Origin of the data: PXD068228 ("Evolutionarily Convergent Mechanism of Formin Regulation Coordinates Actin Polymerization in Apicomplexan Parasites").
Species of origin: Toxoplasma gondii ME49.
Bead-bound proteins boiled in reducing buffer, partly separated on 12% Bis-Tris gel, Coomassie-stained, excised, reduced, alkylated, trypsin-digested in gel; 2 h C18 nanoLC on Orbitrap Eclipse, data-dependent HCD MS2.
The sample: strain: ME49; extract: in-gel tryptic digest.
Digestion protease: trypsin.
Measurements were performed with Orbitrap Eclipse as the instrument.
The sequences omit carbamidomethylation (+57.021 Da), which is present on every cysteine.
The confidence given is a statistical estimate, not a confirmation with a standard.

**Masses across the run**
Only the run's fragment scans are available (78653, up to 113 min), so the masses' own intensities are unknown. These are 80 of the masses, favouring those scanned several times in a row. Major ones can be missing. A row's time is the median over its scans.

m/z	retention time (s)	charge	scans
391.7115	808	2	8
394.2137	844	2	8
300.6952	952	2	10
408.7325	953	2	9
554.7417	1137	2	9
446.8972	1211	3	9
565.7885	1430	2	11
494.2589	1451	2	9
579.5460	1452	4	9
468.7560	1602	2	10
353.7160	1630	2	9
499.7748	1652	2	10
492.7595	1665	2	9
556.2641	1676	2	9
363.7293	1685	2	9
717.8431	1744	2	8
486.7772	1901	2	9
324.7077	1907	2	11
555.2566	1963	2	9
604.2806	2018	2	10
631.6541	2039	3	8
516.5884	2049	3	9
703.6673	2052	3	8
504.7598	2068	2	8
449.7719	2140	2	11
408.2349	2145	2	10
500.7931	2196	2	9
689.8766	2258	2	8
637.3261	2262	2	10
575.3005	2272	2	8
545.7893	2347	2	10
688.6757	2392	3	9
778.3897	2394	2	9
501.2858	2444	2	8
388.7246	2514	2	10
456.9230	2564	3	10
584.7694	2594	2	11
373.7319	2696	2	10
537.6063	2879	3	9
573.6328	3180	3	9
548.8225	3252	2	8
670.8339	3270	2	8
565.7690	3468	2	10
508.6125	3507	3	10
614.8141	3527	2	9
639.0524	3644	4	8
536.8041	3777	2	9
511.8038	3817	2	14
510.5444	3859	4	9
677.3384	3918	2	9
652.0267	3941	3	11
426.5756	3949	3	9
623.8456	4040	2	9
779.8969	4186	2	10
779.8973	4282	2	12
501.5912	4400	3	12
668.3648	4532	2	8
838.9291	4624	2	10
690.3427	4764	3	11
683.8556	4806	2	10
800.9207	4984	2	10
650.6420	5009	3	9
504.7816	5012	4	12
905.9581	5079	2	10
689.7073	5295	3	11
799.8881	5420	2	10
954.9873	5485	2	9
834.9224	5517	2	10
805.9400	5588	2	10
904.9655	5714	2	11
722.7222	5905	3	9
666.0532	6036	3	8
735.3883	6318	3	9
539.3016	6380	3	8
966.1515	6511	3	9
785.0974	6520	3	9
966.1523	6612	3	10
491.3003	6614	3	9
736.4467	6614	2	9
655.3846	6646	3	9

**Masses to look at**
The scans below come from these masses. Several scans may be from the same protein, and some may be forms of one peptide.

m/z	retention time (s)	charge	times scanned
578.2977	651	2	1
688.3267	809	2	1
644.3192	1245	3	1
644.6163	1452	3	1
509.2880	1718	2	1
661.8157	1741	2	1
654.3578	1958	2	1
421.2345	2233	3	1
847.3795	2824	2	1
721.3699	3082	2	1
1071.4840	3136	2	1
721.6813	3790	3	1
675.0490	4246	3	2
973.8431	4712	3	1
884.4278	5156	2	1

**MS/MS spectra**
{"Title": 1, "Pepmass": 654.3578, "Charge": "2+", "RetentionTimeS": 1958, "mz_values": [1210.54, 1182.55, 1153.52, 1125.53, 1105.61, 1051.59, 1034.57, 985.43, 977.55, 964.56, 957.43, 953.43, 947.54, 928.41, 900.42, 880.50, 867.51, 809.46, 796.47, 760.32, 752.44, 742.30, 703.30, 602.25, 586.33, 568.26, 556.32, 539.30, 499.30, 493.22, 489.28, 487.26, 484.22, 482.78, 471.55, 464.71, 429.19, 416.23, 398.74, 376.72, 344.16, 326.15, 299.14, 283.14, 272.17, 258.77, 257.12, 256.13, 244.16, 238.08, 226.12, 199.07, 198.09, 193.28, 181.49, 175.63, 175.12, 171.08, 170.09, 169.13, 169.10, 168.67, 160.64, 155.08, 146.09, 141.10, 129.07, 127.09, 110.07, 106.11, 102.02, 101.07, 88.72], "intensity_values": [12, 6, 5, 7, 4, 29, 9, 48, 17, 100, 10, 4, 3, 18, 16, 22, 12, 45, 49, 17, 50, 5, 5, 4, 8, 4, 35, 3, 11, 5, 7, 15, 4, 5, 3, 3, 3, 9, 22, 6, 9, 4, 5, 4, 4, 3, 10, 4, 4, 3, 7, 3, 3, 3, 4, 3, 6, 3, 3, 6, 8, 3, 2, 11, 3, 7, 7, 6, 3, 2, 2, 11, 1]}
Ranking: {"AGQSPAPLVAGSPR": "very high"}
Protein: AT hook motif-containing protein (TGRH88_048950, A0A7J6JWL6)
Peak labels:
- 101.07: a(2)
- 129.07: b(2)
- 175.12: y(1)
- 256.13: SPA internal
- 257.12: b(3)
- 272.17: y(2)
- 326.15: b(4)-H2O
- 344.16: b(4)
- 398.74: y(8)²⁺
- 416.23: y(4)
- 482.78: y(10)²⁺
- 487.26: y(5)
- 586.33: y(6)
- 796.47: y(8)
- 867.51: y(9)
- 964.56: y(10)
- 1051.59: y(11)

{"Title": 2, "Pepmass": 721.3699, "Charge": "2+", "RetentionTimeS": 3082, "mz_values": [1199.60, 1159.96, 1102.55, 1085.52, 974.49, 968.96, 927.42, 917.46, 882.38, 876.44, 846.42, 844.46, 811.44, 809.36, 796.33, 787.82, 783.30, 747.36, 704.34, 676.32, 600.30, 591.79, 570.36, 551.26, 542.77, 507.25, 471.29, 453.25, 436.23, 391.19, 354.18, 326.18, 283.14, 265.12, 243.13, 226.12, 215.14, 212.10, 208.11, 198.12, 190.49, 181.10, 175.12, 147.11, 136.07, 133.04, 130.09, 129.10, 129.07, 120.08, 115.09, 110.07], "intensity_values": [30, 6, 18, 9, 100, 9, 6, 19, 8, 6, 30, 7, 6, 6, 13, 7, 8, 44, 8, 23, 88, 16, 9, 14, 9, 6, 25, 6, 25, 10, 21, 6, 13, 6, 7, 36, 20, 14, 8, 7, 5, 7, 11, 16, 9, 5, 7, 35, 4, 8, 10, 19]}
Ranking: {"EIPQGAVAGLDSER": "very high"}
Protein: AT hook motif-containing protein (TGRH88_048950, A0A7J6JWL6)
Peak labels:
- 129.07: GA internal
- 175.12: y(1)
- 198.12: PQ-CO internal
- 215.14: a(2)
- 226.12: PQ internal
- 243.13: b(2)
- 283.14: PQG internal
- 354.18: PQGA internal
- 391.19: y(3)
- 453.25: PQGAV internal
- 507.25: b(5)-H2O
- 542.77: y(11)-H2O²⁺
- 591.79: y(12)-NH3²⁺
- 600.30: y(12)²⁺
- 676.32: y(6)
- 747.36: y(7)
- 846.42: y(8)
- 917.46: y(9)
- 974.49: y(10)
- 1085.52: y(11)-NH3
- 1102.55: y(11)
- 1199.60: y(12)

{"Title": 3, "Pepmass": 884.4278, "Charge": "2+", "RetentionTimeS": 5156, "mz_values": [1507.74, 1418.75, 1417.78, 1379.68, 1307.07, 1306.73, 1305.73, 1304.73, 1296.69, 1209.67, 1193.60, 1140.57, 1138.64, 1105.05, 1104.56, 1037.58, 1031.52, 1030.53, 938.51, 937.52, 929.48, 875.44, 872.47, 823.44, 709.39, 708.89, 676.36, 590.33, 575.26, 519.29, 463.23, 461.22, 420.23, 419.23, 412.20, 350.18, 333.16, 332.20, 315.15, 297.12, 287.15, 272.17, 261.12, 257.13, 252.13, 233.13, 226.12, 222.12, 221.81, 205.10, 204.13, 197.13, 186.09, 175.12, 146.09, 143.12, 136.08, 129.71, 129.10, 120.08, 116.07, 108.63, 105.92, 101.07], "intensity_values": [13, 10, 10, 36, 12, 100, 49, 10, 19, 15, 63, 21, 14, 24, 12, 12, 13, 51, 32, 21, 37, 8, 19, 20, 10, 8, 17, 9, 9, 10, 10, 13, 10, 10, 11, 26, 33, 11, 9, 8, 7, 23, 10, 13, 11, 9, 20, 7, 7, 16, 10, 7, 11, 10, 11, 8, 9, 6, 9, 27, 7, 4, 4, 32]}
Ranking: {"YPQWYTGPVGAFEPR": "very high"}
Protein: AT hook motif-containing protein (TGRH88_048950, A0A7J6JWL6)
Peak labels:
- 101.07: Q immonium
- 120.08: F immonium
- 136.08: Y immonium
- 175.12: y(1)
- 233.13: a(2)
- 261.12: b(2)
- 272.17: y(2)
- 412.20: PQW internal
- 575.26: b(4)
- 872.47: y(8)
- 929.48: y(9)
- 1030.53: y(10)
- 1193.60: y(11)
- 1379.68: y(12)
- 1507.74: y(13)

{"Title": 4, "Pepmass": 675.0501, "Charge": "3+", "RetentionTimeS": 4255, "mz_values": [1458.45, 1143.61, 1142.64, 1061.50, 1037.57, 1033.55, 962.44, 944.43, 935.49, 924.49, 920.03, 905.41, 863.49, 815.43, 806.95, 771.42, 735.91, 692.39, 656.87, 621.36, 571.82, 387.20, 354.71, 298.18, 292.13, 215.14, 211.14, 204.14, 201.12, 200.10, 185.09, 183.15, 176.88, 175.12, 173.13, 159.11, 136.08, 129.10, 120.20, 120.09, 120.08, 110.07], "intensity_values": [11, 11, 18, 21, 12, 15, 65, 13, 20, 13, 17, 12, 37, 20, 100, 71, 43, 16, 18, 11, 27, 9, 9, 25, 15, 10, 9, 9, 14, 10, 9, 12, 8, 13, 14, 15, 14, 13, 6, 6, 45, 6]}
Ranking: {"SPLLAASAAVPSATSALRPSR": "very high"}
Protein: AT hook motif-containing protein (TGRH88_048950, A0A7J6JWL6)
Peak labels:
- 175.12: y(1)
- 183.15: PL-CO internal
- 185.09: b(2)
- 211.14: PL internal
- 298.18: b(3)
- 571.82: y(11)²⁺
- 621.36: y(12)²⁺
- 656.87: y(13)²⁺
- 692.39: y(14)²⁺
- 735.91: y(15)²⁺
- 771.42: y(16)²⁺
- 806.95: y(17)²⁺
- 863.49: y(18)²⁺
- 920.03: y(19)²⁺
- 1142.64: y(11)

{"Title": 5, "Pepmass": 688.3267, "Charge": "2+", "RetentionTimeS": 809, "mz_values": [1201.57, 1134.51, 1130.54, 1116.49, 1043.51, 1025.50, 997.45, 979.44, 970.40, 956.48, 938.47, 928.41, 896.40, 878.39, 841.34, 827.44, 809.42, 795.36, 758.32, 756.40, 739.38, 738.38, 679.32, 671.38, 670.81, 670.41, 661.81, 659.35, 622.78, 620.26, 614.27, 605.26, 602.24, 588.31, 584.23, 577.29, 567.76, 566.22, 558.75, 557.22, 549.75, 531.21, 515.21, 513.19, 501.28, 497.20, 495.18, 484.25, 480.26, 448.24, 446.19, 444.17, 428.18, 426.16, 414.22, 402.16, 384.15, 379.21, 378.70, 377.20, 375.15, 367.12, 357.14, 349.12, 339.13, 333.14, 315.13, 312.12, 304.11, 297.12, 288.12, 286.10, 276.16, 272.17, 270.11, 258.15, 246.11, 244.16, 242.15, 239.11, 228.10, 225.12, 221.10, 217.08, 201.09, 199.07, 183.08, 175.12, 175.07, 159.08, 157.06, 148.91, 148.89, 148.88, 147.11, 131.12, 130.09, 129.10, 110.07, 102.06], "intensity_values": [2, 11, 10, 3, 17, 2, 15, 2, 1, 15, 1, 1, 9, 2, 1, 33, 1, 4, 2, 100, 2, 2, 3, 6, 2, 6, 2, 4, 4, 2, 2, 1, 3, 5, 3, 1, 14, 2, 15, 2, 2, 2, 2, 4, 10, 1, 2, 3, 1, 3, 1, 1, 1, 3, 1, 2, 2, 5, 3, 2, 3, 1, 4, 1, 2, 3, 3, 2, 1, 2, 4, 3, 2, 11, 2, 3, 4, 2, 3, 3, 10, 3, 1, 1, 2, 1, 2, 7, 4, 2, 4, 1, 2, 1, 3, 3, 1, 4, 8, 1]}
Ranking: {"SSASSEAPASPGTAR": "very high"}
Protein: AT hook motif-containing protein (TGRH88_048950, A0A7J6JWL6)
Peak labels:
- 102.06: E immonium
- 157.06: b(2)-H2O
- 159.08: SA internal
- 175.07: b(2)
- 175.12: y(1)
- 183.08: EA-H2O internal
- 199.07: SE-H2O internal
- 201.09: EA internal
- 217.08: SE internal
- 228.10: b(3)-H2O
- 246.11: b(3)
- 270.11: SEA-H2O internal
- 286.10: SSE-H2O internal
- 288.12: SEA internal
- 304.11: SSE internal
- 315.13: b(4)-H2O
- 333.14: b(4)
- 375.15: ASSE internal
- 378.70: y(8)²⁺
- 402.16: b(5)-H2O
- 414.22: y(9)²⁺
- 484.25: y(5)-NH3
- 501.28: y(5)
- 531.21: b(6)-H2O
- 588.31: y(6)
- 602.24: b(7)-H2O
- 620.26: b(7)
- 659.35: y(7)
- 679.32: precursor-H2O²⁺
- 738.38: y(8)-H2O
- 739.38: y(8)-NH3
- 756.40: y(8)
- 809.42: y(9)-H2O
- 827.44: y(9)
- 938.47: y(10)-H2O
- 956.48: y(10)
- 1025.50: y(11)-H2O
- 1043.51: y(11)
- 1130.54: y(12)
- 1201.57: y(13)

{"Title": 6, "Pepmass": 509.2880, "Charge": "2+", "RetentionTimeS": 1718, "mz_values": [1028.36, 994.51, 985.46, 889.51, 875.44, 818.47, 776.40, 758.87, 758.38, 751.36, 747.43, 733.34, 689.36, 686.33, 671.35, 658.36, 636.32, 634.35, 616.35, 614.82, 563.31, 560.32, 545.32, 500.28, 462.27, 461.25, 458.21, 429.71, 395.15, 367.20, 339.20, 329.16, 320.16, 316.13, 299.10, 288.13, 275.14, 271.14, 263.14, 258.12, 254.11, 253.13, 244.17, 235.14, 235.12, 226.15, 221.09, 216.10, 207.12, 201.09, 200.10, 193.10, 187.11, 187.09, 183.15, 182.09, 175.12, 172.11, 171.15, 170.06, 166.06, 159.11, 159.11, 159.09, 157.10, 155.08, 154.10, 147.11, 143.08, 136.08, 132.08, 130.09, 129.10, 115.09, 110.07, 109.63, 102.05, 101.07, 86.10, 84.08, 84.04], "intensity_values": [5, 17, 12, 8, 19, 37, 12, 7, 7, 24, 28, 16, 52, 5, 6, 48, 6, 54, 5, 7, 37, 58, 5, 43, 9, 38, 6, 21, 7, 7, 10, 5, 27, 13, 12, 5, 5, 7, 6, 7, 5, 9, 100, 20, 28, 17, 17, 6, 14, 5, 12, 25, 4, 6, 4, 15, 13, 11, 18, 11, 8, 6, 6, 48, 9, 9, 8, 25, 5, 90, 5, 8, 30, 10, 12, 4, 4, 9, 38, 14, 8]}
Ranking: {"QAALATSLSR": "very high"}
Protein: AT hook motif-containing protein (TGRH88_048950, A0A7J6JWL6)
Peak labels:
- 84.04: Q-NH3 immonium
- 86.10: L/I immonium
- 101.07: a(1)
- 172.11: a(2)
- 175.12: y(1)
- 182.09: b(2)-H2O
- 200.10: b(2)
- 253.13: b(3)-H2O
- 254.11: b(3)-NH3
- 271.14: b(3)
- 367.20: b(4)-NH3
- 462.27: y(4)
- 500.28: precursor-H2O²⁺
- 563.31: y(5)
- 616.35: y(6)-H2O
- 634.35: y(6)
- 747.43: y(7)
- 818.47: y(8)
- 889.51: y(9)

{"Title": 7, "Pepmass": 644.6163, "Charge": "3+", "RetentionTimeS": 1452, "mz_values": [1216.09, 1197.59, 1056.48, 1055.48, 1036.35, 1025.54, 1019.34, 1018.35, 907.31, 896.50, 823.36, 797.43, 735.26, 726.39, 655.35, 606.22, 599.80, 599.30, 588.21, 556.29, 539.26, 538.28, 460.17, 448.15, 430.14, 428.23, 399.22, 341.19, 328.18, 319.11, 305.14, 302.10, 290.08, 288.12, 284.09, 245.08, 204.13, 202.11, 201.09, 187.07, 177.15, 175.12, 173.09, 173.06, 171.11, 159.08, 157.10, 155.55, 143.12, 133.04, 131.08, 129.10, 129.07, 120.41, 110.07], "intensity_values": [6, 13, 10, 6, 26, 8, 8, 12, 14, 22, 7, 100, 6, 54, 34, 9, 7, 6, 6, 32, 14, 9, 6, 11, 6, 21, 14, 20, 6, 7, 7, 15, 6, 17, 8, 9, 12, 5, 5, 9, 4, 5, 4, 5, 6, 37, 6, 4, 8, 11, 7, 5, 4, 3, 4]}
Ranking: {"TGECSAEGDEVAAVQSHGK": "very high"}
Protein: AT hook motif-containing protein (TGRH88_048950, A0A7J6JWL6)
Peak labels:
- 110.07: H immonium
- 129.10: y(1)-H2O
- 131.08: a(2)
- 133.04: C(cam) immonium
- 143.12: VA-CO internal
- 159.08: b(2)
- 171.11: VA internal
- 173.06: GD internal
- 173.09: AE-CO internal
- 187.07: GE internal
- 201.09: AE internal
- 204.13: y(2)
- 245.08: DE internal
- 284.09: EGD-H2O internal
- 288.12: b(3)
- 290.08: EC internal
- 302.10: EGD internal
- 319.11: CSA internal
- 328.18: y(6)²⁺
- 341.19: y(3)
- 399.22: y(8)²⁺
- 428.23: y(4)
- 430.14: b(4)-H2O
- 448.15: b(4)
- 538.28: y(5)-H2O
- 539.26: y(5)-NH3
- 556.29: y(5)
- 588.21: b(6)-H2O
- 599.30: y(12)²⁺
- 599.80: y(12)²⁺ 13C
- 606.22: b(6)
- 655.35: y(6)
- 726.39: y(7)
- 735.26: b(7)
- 797.43: y(8)
- 896.50: y(9)
- 907.31: b(9)
- 1018.35: b(10)-H2O
- 1025.54: y(10)
- 1036.35: b(10)
- 1197.59: y(12)

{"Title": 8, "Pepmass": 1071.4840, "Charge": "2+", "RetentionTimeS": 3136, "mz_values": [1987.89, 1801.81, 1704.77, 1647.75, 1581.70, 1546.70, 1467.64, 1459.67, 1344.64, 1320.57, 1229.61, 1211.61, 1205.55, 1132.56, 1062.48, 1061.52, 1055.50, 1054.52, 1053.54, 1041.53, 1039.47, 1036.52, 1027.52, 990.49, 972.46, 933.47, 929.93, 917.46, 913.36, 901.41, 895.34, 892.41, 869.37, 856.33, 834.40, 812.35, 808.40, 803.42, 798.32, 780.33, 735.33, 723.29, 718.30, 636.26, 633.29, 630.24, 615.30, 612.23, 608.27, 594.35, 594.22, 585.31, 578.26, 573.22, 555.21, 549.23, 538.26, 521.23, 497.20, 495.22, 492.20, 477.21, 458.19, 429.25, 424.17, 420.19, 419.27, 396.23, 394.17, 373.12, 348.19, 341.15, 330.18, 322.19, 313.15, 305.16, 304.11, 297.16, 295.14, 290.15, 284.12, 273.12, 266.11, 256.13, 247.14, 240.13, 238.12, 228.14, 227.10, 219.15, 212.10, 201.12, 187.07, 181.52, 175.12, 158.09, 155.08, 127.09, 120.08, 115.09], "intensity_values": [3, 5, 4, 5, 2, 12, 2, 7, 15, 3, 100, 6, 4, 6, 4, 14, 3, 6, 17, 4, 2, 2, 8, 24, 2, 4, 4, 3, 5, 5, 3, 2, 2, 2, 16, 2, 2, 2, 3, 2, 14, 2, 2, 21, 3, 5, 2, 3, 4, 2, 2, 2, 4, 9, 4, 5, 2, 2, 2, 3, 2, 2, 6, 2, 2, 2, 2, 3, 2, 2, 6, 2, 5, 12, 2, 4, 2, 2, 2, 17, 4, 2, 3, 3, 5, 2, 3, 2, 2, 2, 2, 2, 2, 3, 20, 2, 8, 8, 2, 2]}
Ranking: {"GPEGPGTSDDPAAGVVVSGSDDR": "very high"}
Protein: AT hook motif-containing protein (TGRH88_048950, A0A7J6JWL6)
Peak labels:
- 127.09: a(2)
- 155.08: b(2)
- 158.09: y(1)-NH3
- 175.12: y(1)
- 187.07: EG internal
- 212.10: GPG internal
- 227.10: PE internal
- 228.14: AGV internal
- 240.13: PAA internal
- 256.13: a(3)
- 266.11: b(3)-H2O
- 273.12: y(2)-NH3
- 284.12: b(3)
- 290.15: y(2)
- 297.16: PAAG internal
- 304.11: TSD internal
- 313.15: a(4)
- 341.15: b(4)
- 396.23: PAAGV internal
- 420.19: b(5)-H2O
- 458.19: PGTSD internal
- 477.21: b(6)-H2O
- 492.20: y(4)
- 495.22: b(6)
- 549.23: y(5)
- 573.22: PGTSDD internal
- 578.26: b(7)-H2O
- 636.26: y(6)
- 718.30: y(7)-NH3
- 735.33: y(7)
- 780.33: b(9)-H2O
- 798.32: b(9)
- 834.40: y(8)
- 892.41: y(19)-H2O²⁺
- 895.34: b(10)-H2O
- 901.41: y(19)²⁺
- 913.36: b(10)
- 929.93: y(20)²⁺
- 933.47: y(9)
- 990.49: y(10)
- 1061.52: y(11)
- 1062.48: precursor-H2O²⁺
- 1132.56: y(12)
- 1211.61: y(13)-H2O
- 1229.61: y(13)
- 1344.64: y(14)
- 1459.67: y(15)
- 1546.70: y(16)
- 1647.75: y(17)
- 1704.77: y(18)
- 1801.81: y(19)
- 1987.89: y(21)

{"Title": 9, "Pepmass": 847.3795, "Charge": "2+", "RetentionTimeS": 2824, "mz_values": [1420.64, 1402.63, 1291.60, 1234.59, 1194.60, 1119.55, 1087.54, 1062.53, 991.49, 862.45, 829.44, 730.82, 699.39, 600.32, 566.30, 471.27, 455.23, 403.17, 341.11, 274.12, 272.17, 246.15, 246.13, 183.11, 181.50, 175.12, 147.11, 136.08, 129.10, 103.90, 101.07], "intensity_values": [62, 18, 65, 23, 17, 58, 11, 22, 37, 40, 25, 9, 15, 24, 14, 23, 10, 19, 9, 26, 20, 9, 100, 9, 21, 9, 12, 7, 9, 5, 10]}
Ranking: {"CLEGDGAEYVEAQPR": "very high"}
Protein: AT hook motif-containing protein (TGRH88_048950, A0A7J6JWL6)
Peak labels:
- 101.07: Q immonium
- 136.08: Y immonium
- 175.12: y(1)
- 246.13: a(2)
- 272.17: y(2)
- 274.12: b(2)
- 403.17: b(3)
- 471.27: y(4)
- 600.32: y(5)
- 699.39: y(6)
- 862.45: y(7)
- 991.49: y(8)
- 1062.53: y(9)
- 1119.55: y(10)
- 1234.59: y(11)
- 1291.60: y(12)
- 1402.63: y(13)-H2O
- 1420.64: y(13)

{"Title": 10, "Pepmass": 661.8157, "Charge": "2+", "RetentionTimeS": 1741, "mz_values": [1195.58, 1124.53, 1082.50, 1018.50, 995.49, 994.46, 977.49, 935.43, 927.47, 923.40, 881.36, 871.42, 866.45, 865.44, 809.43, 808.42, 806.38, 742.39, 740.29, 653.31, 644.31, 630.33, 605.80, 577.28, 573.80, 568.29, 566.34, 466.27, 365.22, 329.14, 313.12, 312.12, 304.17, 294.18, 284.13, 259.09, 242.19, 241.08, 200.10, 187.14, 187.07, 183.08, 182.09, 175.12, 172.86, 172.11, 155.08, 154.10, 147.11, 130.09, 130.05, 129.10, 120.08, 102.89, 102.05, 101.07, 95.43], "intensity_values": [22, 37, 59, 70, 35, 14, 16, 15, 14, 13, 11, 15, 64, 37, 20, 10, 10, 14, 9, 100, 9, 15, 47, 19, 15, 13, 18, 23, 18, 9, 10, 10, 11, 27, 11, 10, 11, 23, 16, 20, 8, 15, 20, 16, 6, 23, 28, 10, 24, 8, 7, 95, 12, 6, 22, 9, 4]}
Ranking: {"QAEEGGGEVTAFK": "very high"}
Protein: AT hook motif-containing protein (TGRH88_048950, A0A7J6JWL6)
Peak labels:
- 101.07: a(1)
- 102.05: E immonium
- 120.08: F immonium
- 129.10: y(1)-H2O
- 130.09: y(1)-NH3
- 147.11: y(1)
- 172.11: a(2)
- 182.09: b(2)-H2O
- 183.08: b(2)-NH3
- 200.10: b(2)
- 294.18: y(2)
- 312.12: b(3)-NH3
- 329.14: b(3)
- 365.22: y(3)
- 466.27: y(4)
- 740.29: b(8)-H2O
- 808.42: y(8)
- 865.44: y(9)

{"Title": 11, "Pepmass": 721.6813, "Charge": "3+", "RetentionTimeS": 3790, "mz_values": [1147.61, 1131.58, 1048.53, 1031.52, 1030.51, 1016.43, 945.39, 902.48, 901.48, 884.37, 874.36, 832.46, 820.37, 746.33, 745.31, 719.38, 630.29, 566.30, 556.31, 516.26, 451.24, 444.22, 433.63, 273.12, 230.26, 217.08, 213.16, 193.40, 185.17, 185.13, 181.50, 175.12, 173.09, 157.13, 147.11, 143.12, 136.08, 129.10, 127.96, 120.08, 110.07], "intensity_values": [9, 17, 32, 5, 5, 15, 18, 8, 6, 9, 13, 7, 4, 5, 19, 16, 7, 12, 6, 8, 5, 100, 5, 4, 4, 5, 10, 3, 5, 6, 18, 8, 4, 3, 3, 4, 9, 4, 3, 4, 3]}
Ranking: {"KIQDAYLSEVAAEDADPGDR": "very high"}
Protein: AT hook motif-containing protein (TGRH88_048950, A0A7J6JWL6)
Peak labels:
- 136.08: Y immonium
- 175.12: y(1)
- 217.08: SE internal
- 273.12: y(2)-NH3
- 444.22: y(4)
- 451.24: b(8)-H2O²⁺
- 516.26: b(9)-NH3²⁺
- 556.31: b(5)
- 630.29: y(6)
- 719.38: b(6)
- 745.31: y(7)
- 832.46: b(7)
- 874.36: y(8)
- 901.48: b(8)-H2O
- 945.39: y(9)
- 1016.43: y(10)
- 1048.53: b(9)
- 1147.61: b(10)

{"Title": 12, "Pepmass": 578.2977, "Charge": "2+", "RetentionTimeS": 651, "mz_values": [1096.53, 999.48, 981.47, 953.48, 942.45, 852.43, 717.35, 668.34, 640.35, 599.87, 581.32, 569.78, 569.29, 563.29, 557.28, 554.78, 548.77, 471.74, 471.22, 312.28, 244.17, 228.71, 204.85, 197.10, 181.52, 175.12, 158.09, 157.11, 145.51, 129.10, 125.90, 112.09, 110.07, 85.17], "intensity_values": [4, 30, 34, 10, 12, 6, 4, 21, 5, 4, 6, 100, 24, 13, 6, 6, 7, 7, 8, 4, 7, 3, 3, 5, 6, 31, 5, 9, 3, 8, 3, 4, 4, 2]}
Ranking: {"RGPGAAASPSER": "very high"}
Protein: AT hook motif-containing protein (TGRH88_048950, A0A7J6JWL6)
Peak labels:
- 112.09: R-NH3 immonium
- 157.11: y(1)-H2O
- 158.09: y(1)-NH3
- 175.12: y(1)
- 197.10: b(2)-NH3
- 471.22: y(4)-NH3
- 471.74: y(10)²⁺
- 557.28: y(5)-H2O
- 569.29: precursor-H2O²⁺
- 569.78: precursor-NH3²⁺
- 581.32: b(7)
- 640.35: a(8)
- 668.34: b(8)
- 717.35: y(7)
- 852.43: b(10)
- 942.45: y(10)
- 981.47: b(11)
- 999.48: y(11)

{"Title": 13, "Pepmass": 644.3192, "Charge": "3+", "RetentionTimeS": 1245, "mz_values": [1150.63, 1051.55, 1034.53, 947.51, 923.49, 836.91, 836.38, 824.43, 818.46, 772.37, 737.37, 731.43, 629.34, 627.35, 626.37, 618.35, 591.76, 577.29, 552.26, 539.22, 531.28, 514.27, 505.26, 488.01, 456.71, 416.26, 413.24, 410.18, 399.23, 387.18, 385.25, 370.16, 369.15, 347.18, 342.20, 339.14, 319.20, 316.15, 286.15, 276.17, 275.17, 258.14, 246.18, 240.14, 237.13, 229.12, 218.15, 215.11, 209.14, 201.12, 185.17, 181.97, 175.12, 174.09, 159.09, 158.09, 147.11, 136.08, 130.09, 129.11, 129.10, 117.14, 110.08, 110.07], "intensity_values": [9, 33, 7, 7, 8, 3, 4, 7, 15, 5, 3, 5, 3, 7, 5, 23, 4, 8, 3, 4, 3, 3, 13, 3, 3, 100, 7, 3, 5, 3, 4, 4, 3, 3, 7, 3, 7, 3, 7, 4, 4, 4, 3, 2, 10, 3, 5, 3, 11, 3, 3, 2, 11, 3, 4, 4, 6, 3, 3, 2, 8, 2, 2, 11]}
Ranking: {"NSHAEKETSESLLGETAK": "very high"}
Protein: AT hook motif-containing protein (TGRH88_048950, A0A7J6JWL6)
Peak labels:
- 110.07: H immonium
- 129.10: y(1)-H2O
- 130.09: y(1)-NH3
- 147.11: y(1)
- 174.09: a(2)
- 201.12: y(2)-NH3
- 218.15: y(2)
- 319.20: y(3)
- 339.14: b(3)
- 387.18: EKE internal
- 410.18: b(4)
- 413.24: LLGE internal
- 505.26: y(5)
- 539.22: b(5)
- 577.29: y(16)³⁺
- 591.76: b(11)-H2O²⁺
- 618.35: y(6)
- 731.43: y(7)
- 818.46: y(8)
- 947.51: y(9)
- 1034.53: y(10)

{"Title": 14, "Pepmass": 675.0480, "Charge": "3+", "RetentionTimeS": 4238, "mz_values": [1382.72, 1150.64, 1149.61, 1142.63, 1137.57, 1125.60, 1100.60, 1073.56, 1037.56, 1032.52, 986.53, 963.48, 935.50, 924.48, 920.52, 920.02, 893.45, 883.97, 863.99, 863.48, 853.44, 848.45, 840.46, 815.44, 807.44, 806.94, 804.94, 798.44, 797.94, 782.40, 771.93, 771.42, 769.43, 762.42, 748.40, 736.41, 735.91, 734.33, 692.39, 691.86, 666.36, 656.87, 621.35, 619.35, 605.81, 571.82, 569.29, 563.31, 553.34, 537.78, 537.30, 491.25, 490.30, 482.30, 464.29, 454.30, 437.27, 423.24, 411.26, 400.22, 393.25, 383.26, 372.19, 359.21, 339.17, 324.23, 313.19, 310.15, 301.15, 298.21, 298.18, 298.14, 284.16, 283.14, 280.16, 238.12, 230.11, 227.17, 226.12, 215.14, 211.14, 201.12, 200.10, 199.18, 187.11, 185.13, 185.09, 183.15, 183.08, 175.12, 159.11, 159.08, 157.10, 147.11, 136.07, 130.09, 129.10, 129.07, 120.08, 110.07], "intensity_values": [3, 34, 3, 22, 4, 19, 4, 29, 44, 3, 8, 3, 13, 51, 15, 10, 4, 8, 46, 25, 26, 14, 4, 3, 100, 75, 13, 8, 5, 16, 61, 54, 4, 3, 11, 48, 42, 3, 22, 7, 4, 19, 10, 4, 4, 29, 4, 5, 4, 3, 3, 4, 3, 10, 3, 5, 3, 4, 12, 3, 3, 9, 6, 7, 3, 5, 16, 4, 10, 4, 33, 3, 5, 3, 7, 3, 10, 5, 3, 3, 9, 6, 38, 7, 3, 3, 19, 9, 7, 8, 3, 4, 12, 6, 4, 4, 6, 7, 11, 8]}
The same precursor as scan 4 and at about the same time. The peaks in common include scan 4's y(12)²⁺, y(13)²⁺, y(14)²⁺, y(15)²⁺, y(16)²⁺, y(17)²⁺, y(18)²⁺ and y(19)²⁺.
Ranking: {"SPLLAASAAVPSATSALRPSR": "very high"}
Protein: AT hook motif-containing protein (TGRH88_048950, A0A7J6JWL6)
Peak labels:
- 157.10: a(2)
- 175.12: y(1)
- 185.09: b(2)
- 230.11: AAS internal
- 280.16: b(3)-H2O
- 284.16: VPS internal
- 298.18: b(3)
- 298.21: LLA internal
- 301.15: AASA internal
- 324.23: PLL internal
- 359.21: y(3)
- 383.26: a(4)
- 393.25: b(4)-H2O
- 411.26: b(4)
- 454.30: a(5)
- 464.29: b(5)-H2O
- 482.30: b(5)
- 553.34: b(6)
- 563.31: y(11)-NH3²⁺
- 571.82: y(11)²⁺
- 621.35: y(12)²⁺
- 656.87: y(13)²⁺
- 692.39: y(14)²⁺
- 735.91: y(15)²⁺
- 736.41: y(15)²⁺ 13C
- 762.42: y(16)-H2O²⁺
- 769.43: y(7)-NH3
- 771.42: y(16)²⁺
- 771.93: y(16)²⁺ 13C
- 797.94: y(17)-H2O²⁺
- 798.44: y(17)-NH3²⁺
- 806.94: y(17)²⁺
- 807.44: y(17)²⁺ 13C
- 863.48: y(18)²⁺
- 863.99: y(18)²⁺ 13C
- 920.02: y(19)²⁺
- 920.52: y(19)²⁺ 13C
- 1125.60: y(11)-NH3
- 1142.63: y(11)

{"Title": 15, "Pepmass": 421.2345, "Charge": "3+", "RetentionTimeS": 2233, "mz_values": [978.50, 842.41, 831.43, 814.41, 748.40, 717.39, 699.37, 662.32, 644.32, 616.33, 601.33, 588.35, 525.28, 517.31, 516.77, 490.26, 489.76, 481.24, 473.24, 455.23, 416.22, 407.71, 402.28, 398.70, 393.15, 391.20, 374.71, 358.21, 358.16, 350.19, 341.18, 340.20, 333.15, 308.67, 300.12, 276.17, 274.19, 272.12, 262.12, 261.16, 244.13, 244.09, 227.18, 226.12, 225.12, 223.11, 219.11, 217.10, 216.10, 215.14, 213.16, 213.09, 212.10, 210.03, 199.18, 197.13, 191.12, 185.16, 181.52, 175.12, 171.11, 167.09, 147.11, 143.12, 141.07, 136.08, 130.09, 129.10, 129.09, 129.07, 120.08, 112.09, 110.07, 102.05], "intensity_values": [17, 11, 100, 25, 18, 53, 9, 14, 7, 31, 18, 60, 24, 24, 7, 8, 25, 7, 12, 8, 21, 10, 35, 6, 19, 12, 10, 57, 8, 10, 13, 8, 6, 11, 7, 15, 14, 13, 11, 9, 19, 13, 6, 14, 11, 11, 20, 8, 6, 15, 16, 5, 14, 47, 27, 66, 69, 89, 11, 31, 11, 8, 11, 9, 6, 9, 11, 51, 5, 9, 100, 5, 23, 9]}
Ranking: {"LVAFNEADKVR": "very high"}
Protein: AT hook motif-containing protein (TGRH88_048950, A0A7J6JWL6)
Peak labels:
- 102.05: E immonium
- 112.09: R-NH3 immonium
- 120.08: F immonium
- 143.12: VA-CO internal
- 171.11: VA internal
- 175.12: y(1)
- 185.16: a(2)
- 191.12: AF-CO internal
- 213.16: b(2)
- 216.10: NE-CO internal
- 219.11: AF internal
- 244.09: NE internal
- 244.13: DK internal
- 262.12: FN internal
- 274.19: y(2)
- 333.15: AFN internal
- 350.19: y(6)-H2O²⁺
- 402.28: y(3)
- 407.71: y(7)-NH3²⁺
- 416.22: y(7)²⁺
- 481.24: y(8)-NH3²⁺
- 489.76: y(8)²⁺
- 516.77: y(9)-NH3²⁺
- 517.31: y(4)
- 525.28: y(9)²⁺
- 588.35: y(5)
- 699.37: y(6)-H2O
- 717.39: y(6)
- 814.41: y(7)-NH3
- 831.43: y(7)
- 842.41: b(8)-H2O
- 978.50: y(8)

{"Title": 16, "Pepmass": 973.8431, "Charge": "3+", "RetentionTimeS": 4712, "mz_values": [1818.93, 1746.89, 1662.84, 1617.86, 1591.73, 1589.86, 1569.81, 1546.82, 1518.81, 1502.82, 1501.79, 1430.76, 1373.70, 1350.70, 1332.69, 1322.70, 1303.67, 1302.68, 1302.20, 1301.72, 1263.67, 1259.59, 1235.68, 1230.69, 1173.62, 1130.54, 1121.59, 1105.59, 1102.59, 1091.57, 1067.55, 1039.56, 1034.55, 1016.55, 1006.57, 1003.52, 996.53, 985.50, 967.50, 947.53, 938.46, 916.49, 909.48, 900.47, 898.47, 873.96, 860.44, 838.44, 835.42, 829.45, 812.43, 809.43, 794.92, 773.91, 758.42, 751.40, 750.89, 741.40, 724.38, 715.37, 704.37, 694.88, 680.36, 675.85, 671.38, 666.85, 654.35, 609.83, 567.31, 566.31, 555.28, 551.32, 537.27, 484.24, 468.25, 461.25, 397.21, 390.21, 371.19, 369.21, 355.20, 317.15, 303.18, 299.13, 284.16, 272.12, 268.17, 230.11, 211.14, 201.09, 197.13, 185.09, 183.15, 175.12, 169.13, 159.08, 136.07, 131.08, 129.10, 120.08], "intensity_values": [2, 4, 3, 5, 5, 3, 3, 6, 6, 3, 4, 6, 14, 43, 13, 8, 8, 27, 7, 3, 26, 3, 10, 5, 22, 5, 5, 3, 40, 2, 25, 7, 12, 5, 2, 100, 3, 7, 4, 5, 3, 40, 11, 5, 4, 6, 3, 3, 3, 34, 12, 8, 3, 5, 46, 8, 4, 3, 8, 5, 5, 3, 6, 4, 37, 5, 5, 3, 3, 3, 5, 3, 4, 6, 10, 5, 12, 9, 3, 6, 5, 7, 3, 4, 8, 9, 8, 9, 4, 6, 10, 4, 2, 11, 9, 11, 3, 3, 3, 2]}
Ranking: {"SAASPLERPSAPVSPVAEAVSSASPLASQR": "very high"}
Protein: AT hook motif-containing protein (TGRH88_048950, A0A7J6JWL6)
Peak labels:
- 131.08: a(2)
- 159.08: b(2)
- 169.13: PV-CO internal
- 175.12: y(1)
- 183.15: PL-CO internal
- 185.09: SP internal
- 197.13: PV internal
- 201.09: AE internal
- 211.14: PL internal
- 230.11: b(3)
- 268.17: APV internal
- 272.12: AEA internal
- 284.16: PVS internal
- 299.13: b(4)-H2O
- 303.18: y(2)
- 317.15: b(4)
- 355.20: SAPV internal
- 369.21: ASPL internal
- 371.19: VAEA internal
- 390.21: y(3)
- 397.21: PVAE internal
- 461.25: y(4)
- 468.25: PVAEA internal
- 551.32: PVSPVA internal
- 567.31: PVAEAV internal
- 654.35: y(6)-NH3
- 666.85: b(14)-H2O²⁺
- 671.38: y(6)
- 675.85: b(14)²⁺
- 715.37: b(15)-H2O²⁺
- 724.38: b(15)²⁺
- 741.40: y(7)-NH3
- 758.42: y(7)
- 773.91: b(16)²⁺
- 809.43: b(17)²⁺
- 812.43: b(8)
- 829.45: y(8)
- 873.96: b(18)²⁺
- 898.47: y(9)-H2O
- 900.47: b(19)-H2O²⁺
- 909.48: b(9)
- 916.49: y(9)
- 985.50: y(10)-H2O
- 1003.52: y(10)
- 1039.56: a(11)
- 1067.55: b(11)
- 1102.59: y(11)
- 1173.62: y(12)
- 1235.68: a(13)
- 1263.67: b(13)
- 1302.20: y(26)²⁺
- 1302.68: y(13)
- 1322.70: a(14)
- 1332.69: b(14)-H2O
- 1350.70: b(14)
- 1373.70: y(14)
- 1546.82: b(16)
- 1569.81: y(16)
- 1589.86: a(17)
- 1617.86: b(17)
- 1746.89: b(18)

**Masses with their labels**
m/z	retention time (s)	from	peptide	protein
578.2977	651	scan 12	RGPGAAASPSER	AT hook motif-containing protein (A0A7J6JWL6)
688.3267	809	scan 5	SSASSEAPASPGTAR	AT hook motif-containing protein (A0A7J6JWL6)
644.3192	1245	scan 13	NSHAEKETSESLLGETAK	AT hook motif-containing protein (A0A7J6JWL6)
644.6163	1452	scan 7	TGECSAEGDEVAAVQSHGK	AT hook motif-containing protein (A0A7J6JWL6)
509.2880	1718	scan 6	QAALATSLSR	AT hook motif-containing protein (A0A7J6JWL6)
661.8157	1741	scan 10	QAEEGGGEVTAFK	AT hook motif-containing protein (A0A7J6JWL6)
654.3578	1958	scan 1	AGQSPAPLVAGSPR	AT hook motif-containing protein (A0A7J6JWL6)
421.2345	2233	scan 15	LVAFNEADKVR	AT hook motif-containing protein (A0A7J6JWL6)
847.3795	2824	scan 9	CLEGDGAEYVEAQPR	AT hook motif-containing protein (A0A7J6JWL6)
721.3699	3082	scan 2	EIPQGAVAGLDSER	AT hook motif-containing protein (A0A7J6JWL6)
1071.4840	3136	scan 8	GPEGPGTSDDPAAGVVVSGSDDR	AT hook motif-containing protein (A0A7J6JWL6)
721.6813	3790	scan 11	KIQDAYLSEVAAEDADPGDR	AT hook motif-containing protein (A0A7J6JWL6)
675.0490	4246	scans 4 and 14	SPLLAASAAVPSATSALRPSR	AT hook motif-containing protein (A0A7J6JWL6)
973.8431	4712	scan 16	SAASPLERPSAPVSPVAEAVSSASPLASQR	AT hook motif-containing protein (A0A7J6JWL6)
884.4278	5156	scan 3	YPQWYTGPVGAFEPR	AT hook motif-containing protein (A0A7J6JWL6)

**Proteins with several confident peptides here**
- Scans 1, 2, 3, 4, 5, 6, 7, 8, 9, 10, 11, 12, 13, 14, 15 and 16: 15 peptides of AT hook motif-containing protein (TGRH88_048950, A0A7J6JWL6). These scans cover residues 103-116, 173-193, 592-609, 741-759, 767-780, 801-820, 828-842, 1062-1084, 1103-1132, 1147-1171, 1335-1346, 1968-1980 and 1986-2011 of its 3801 residues.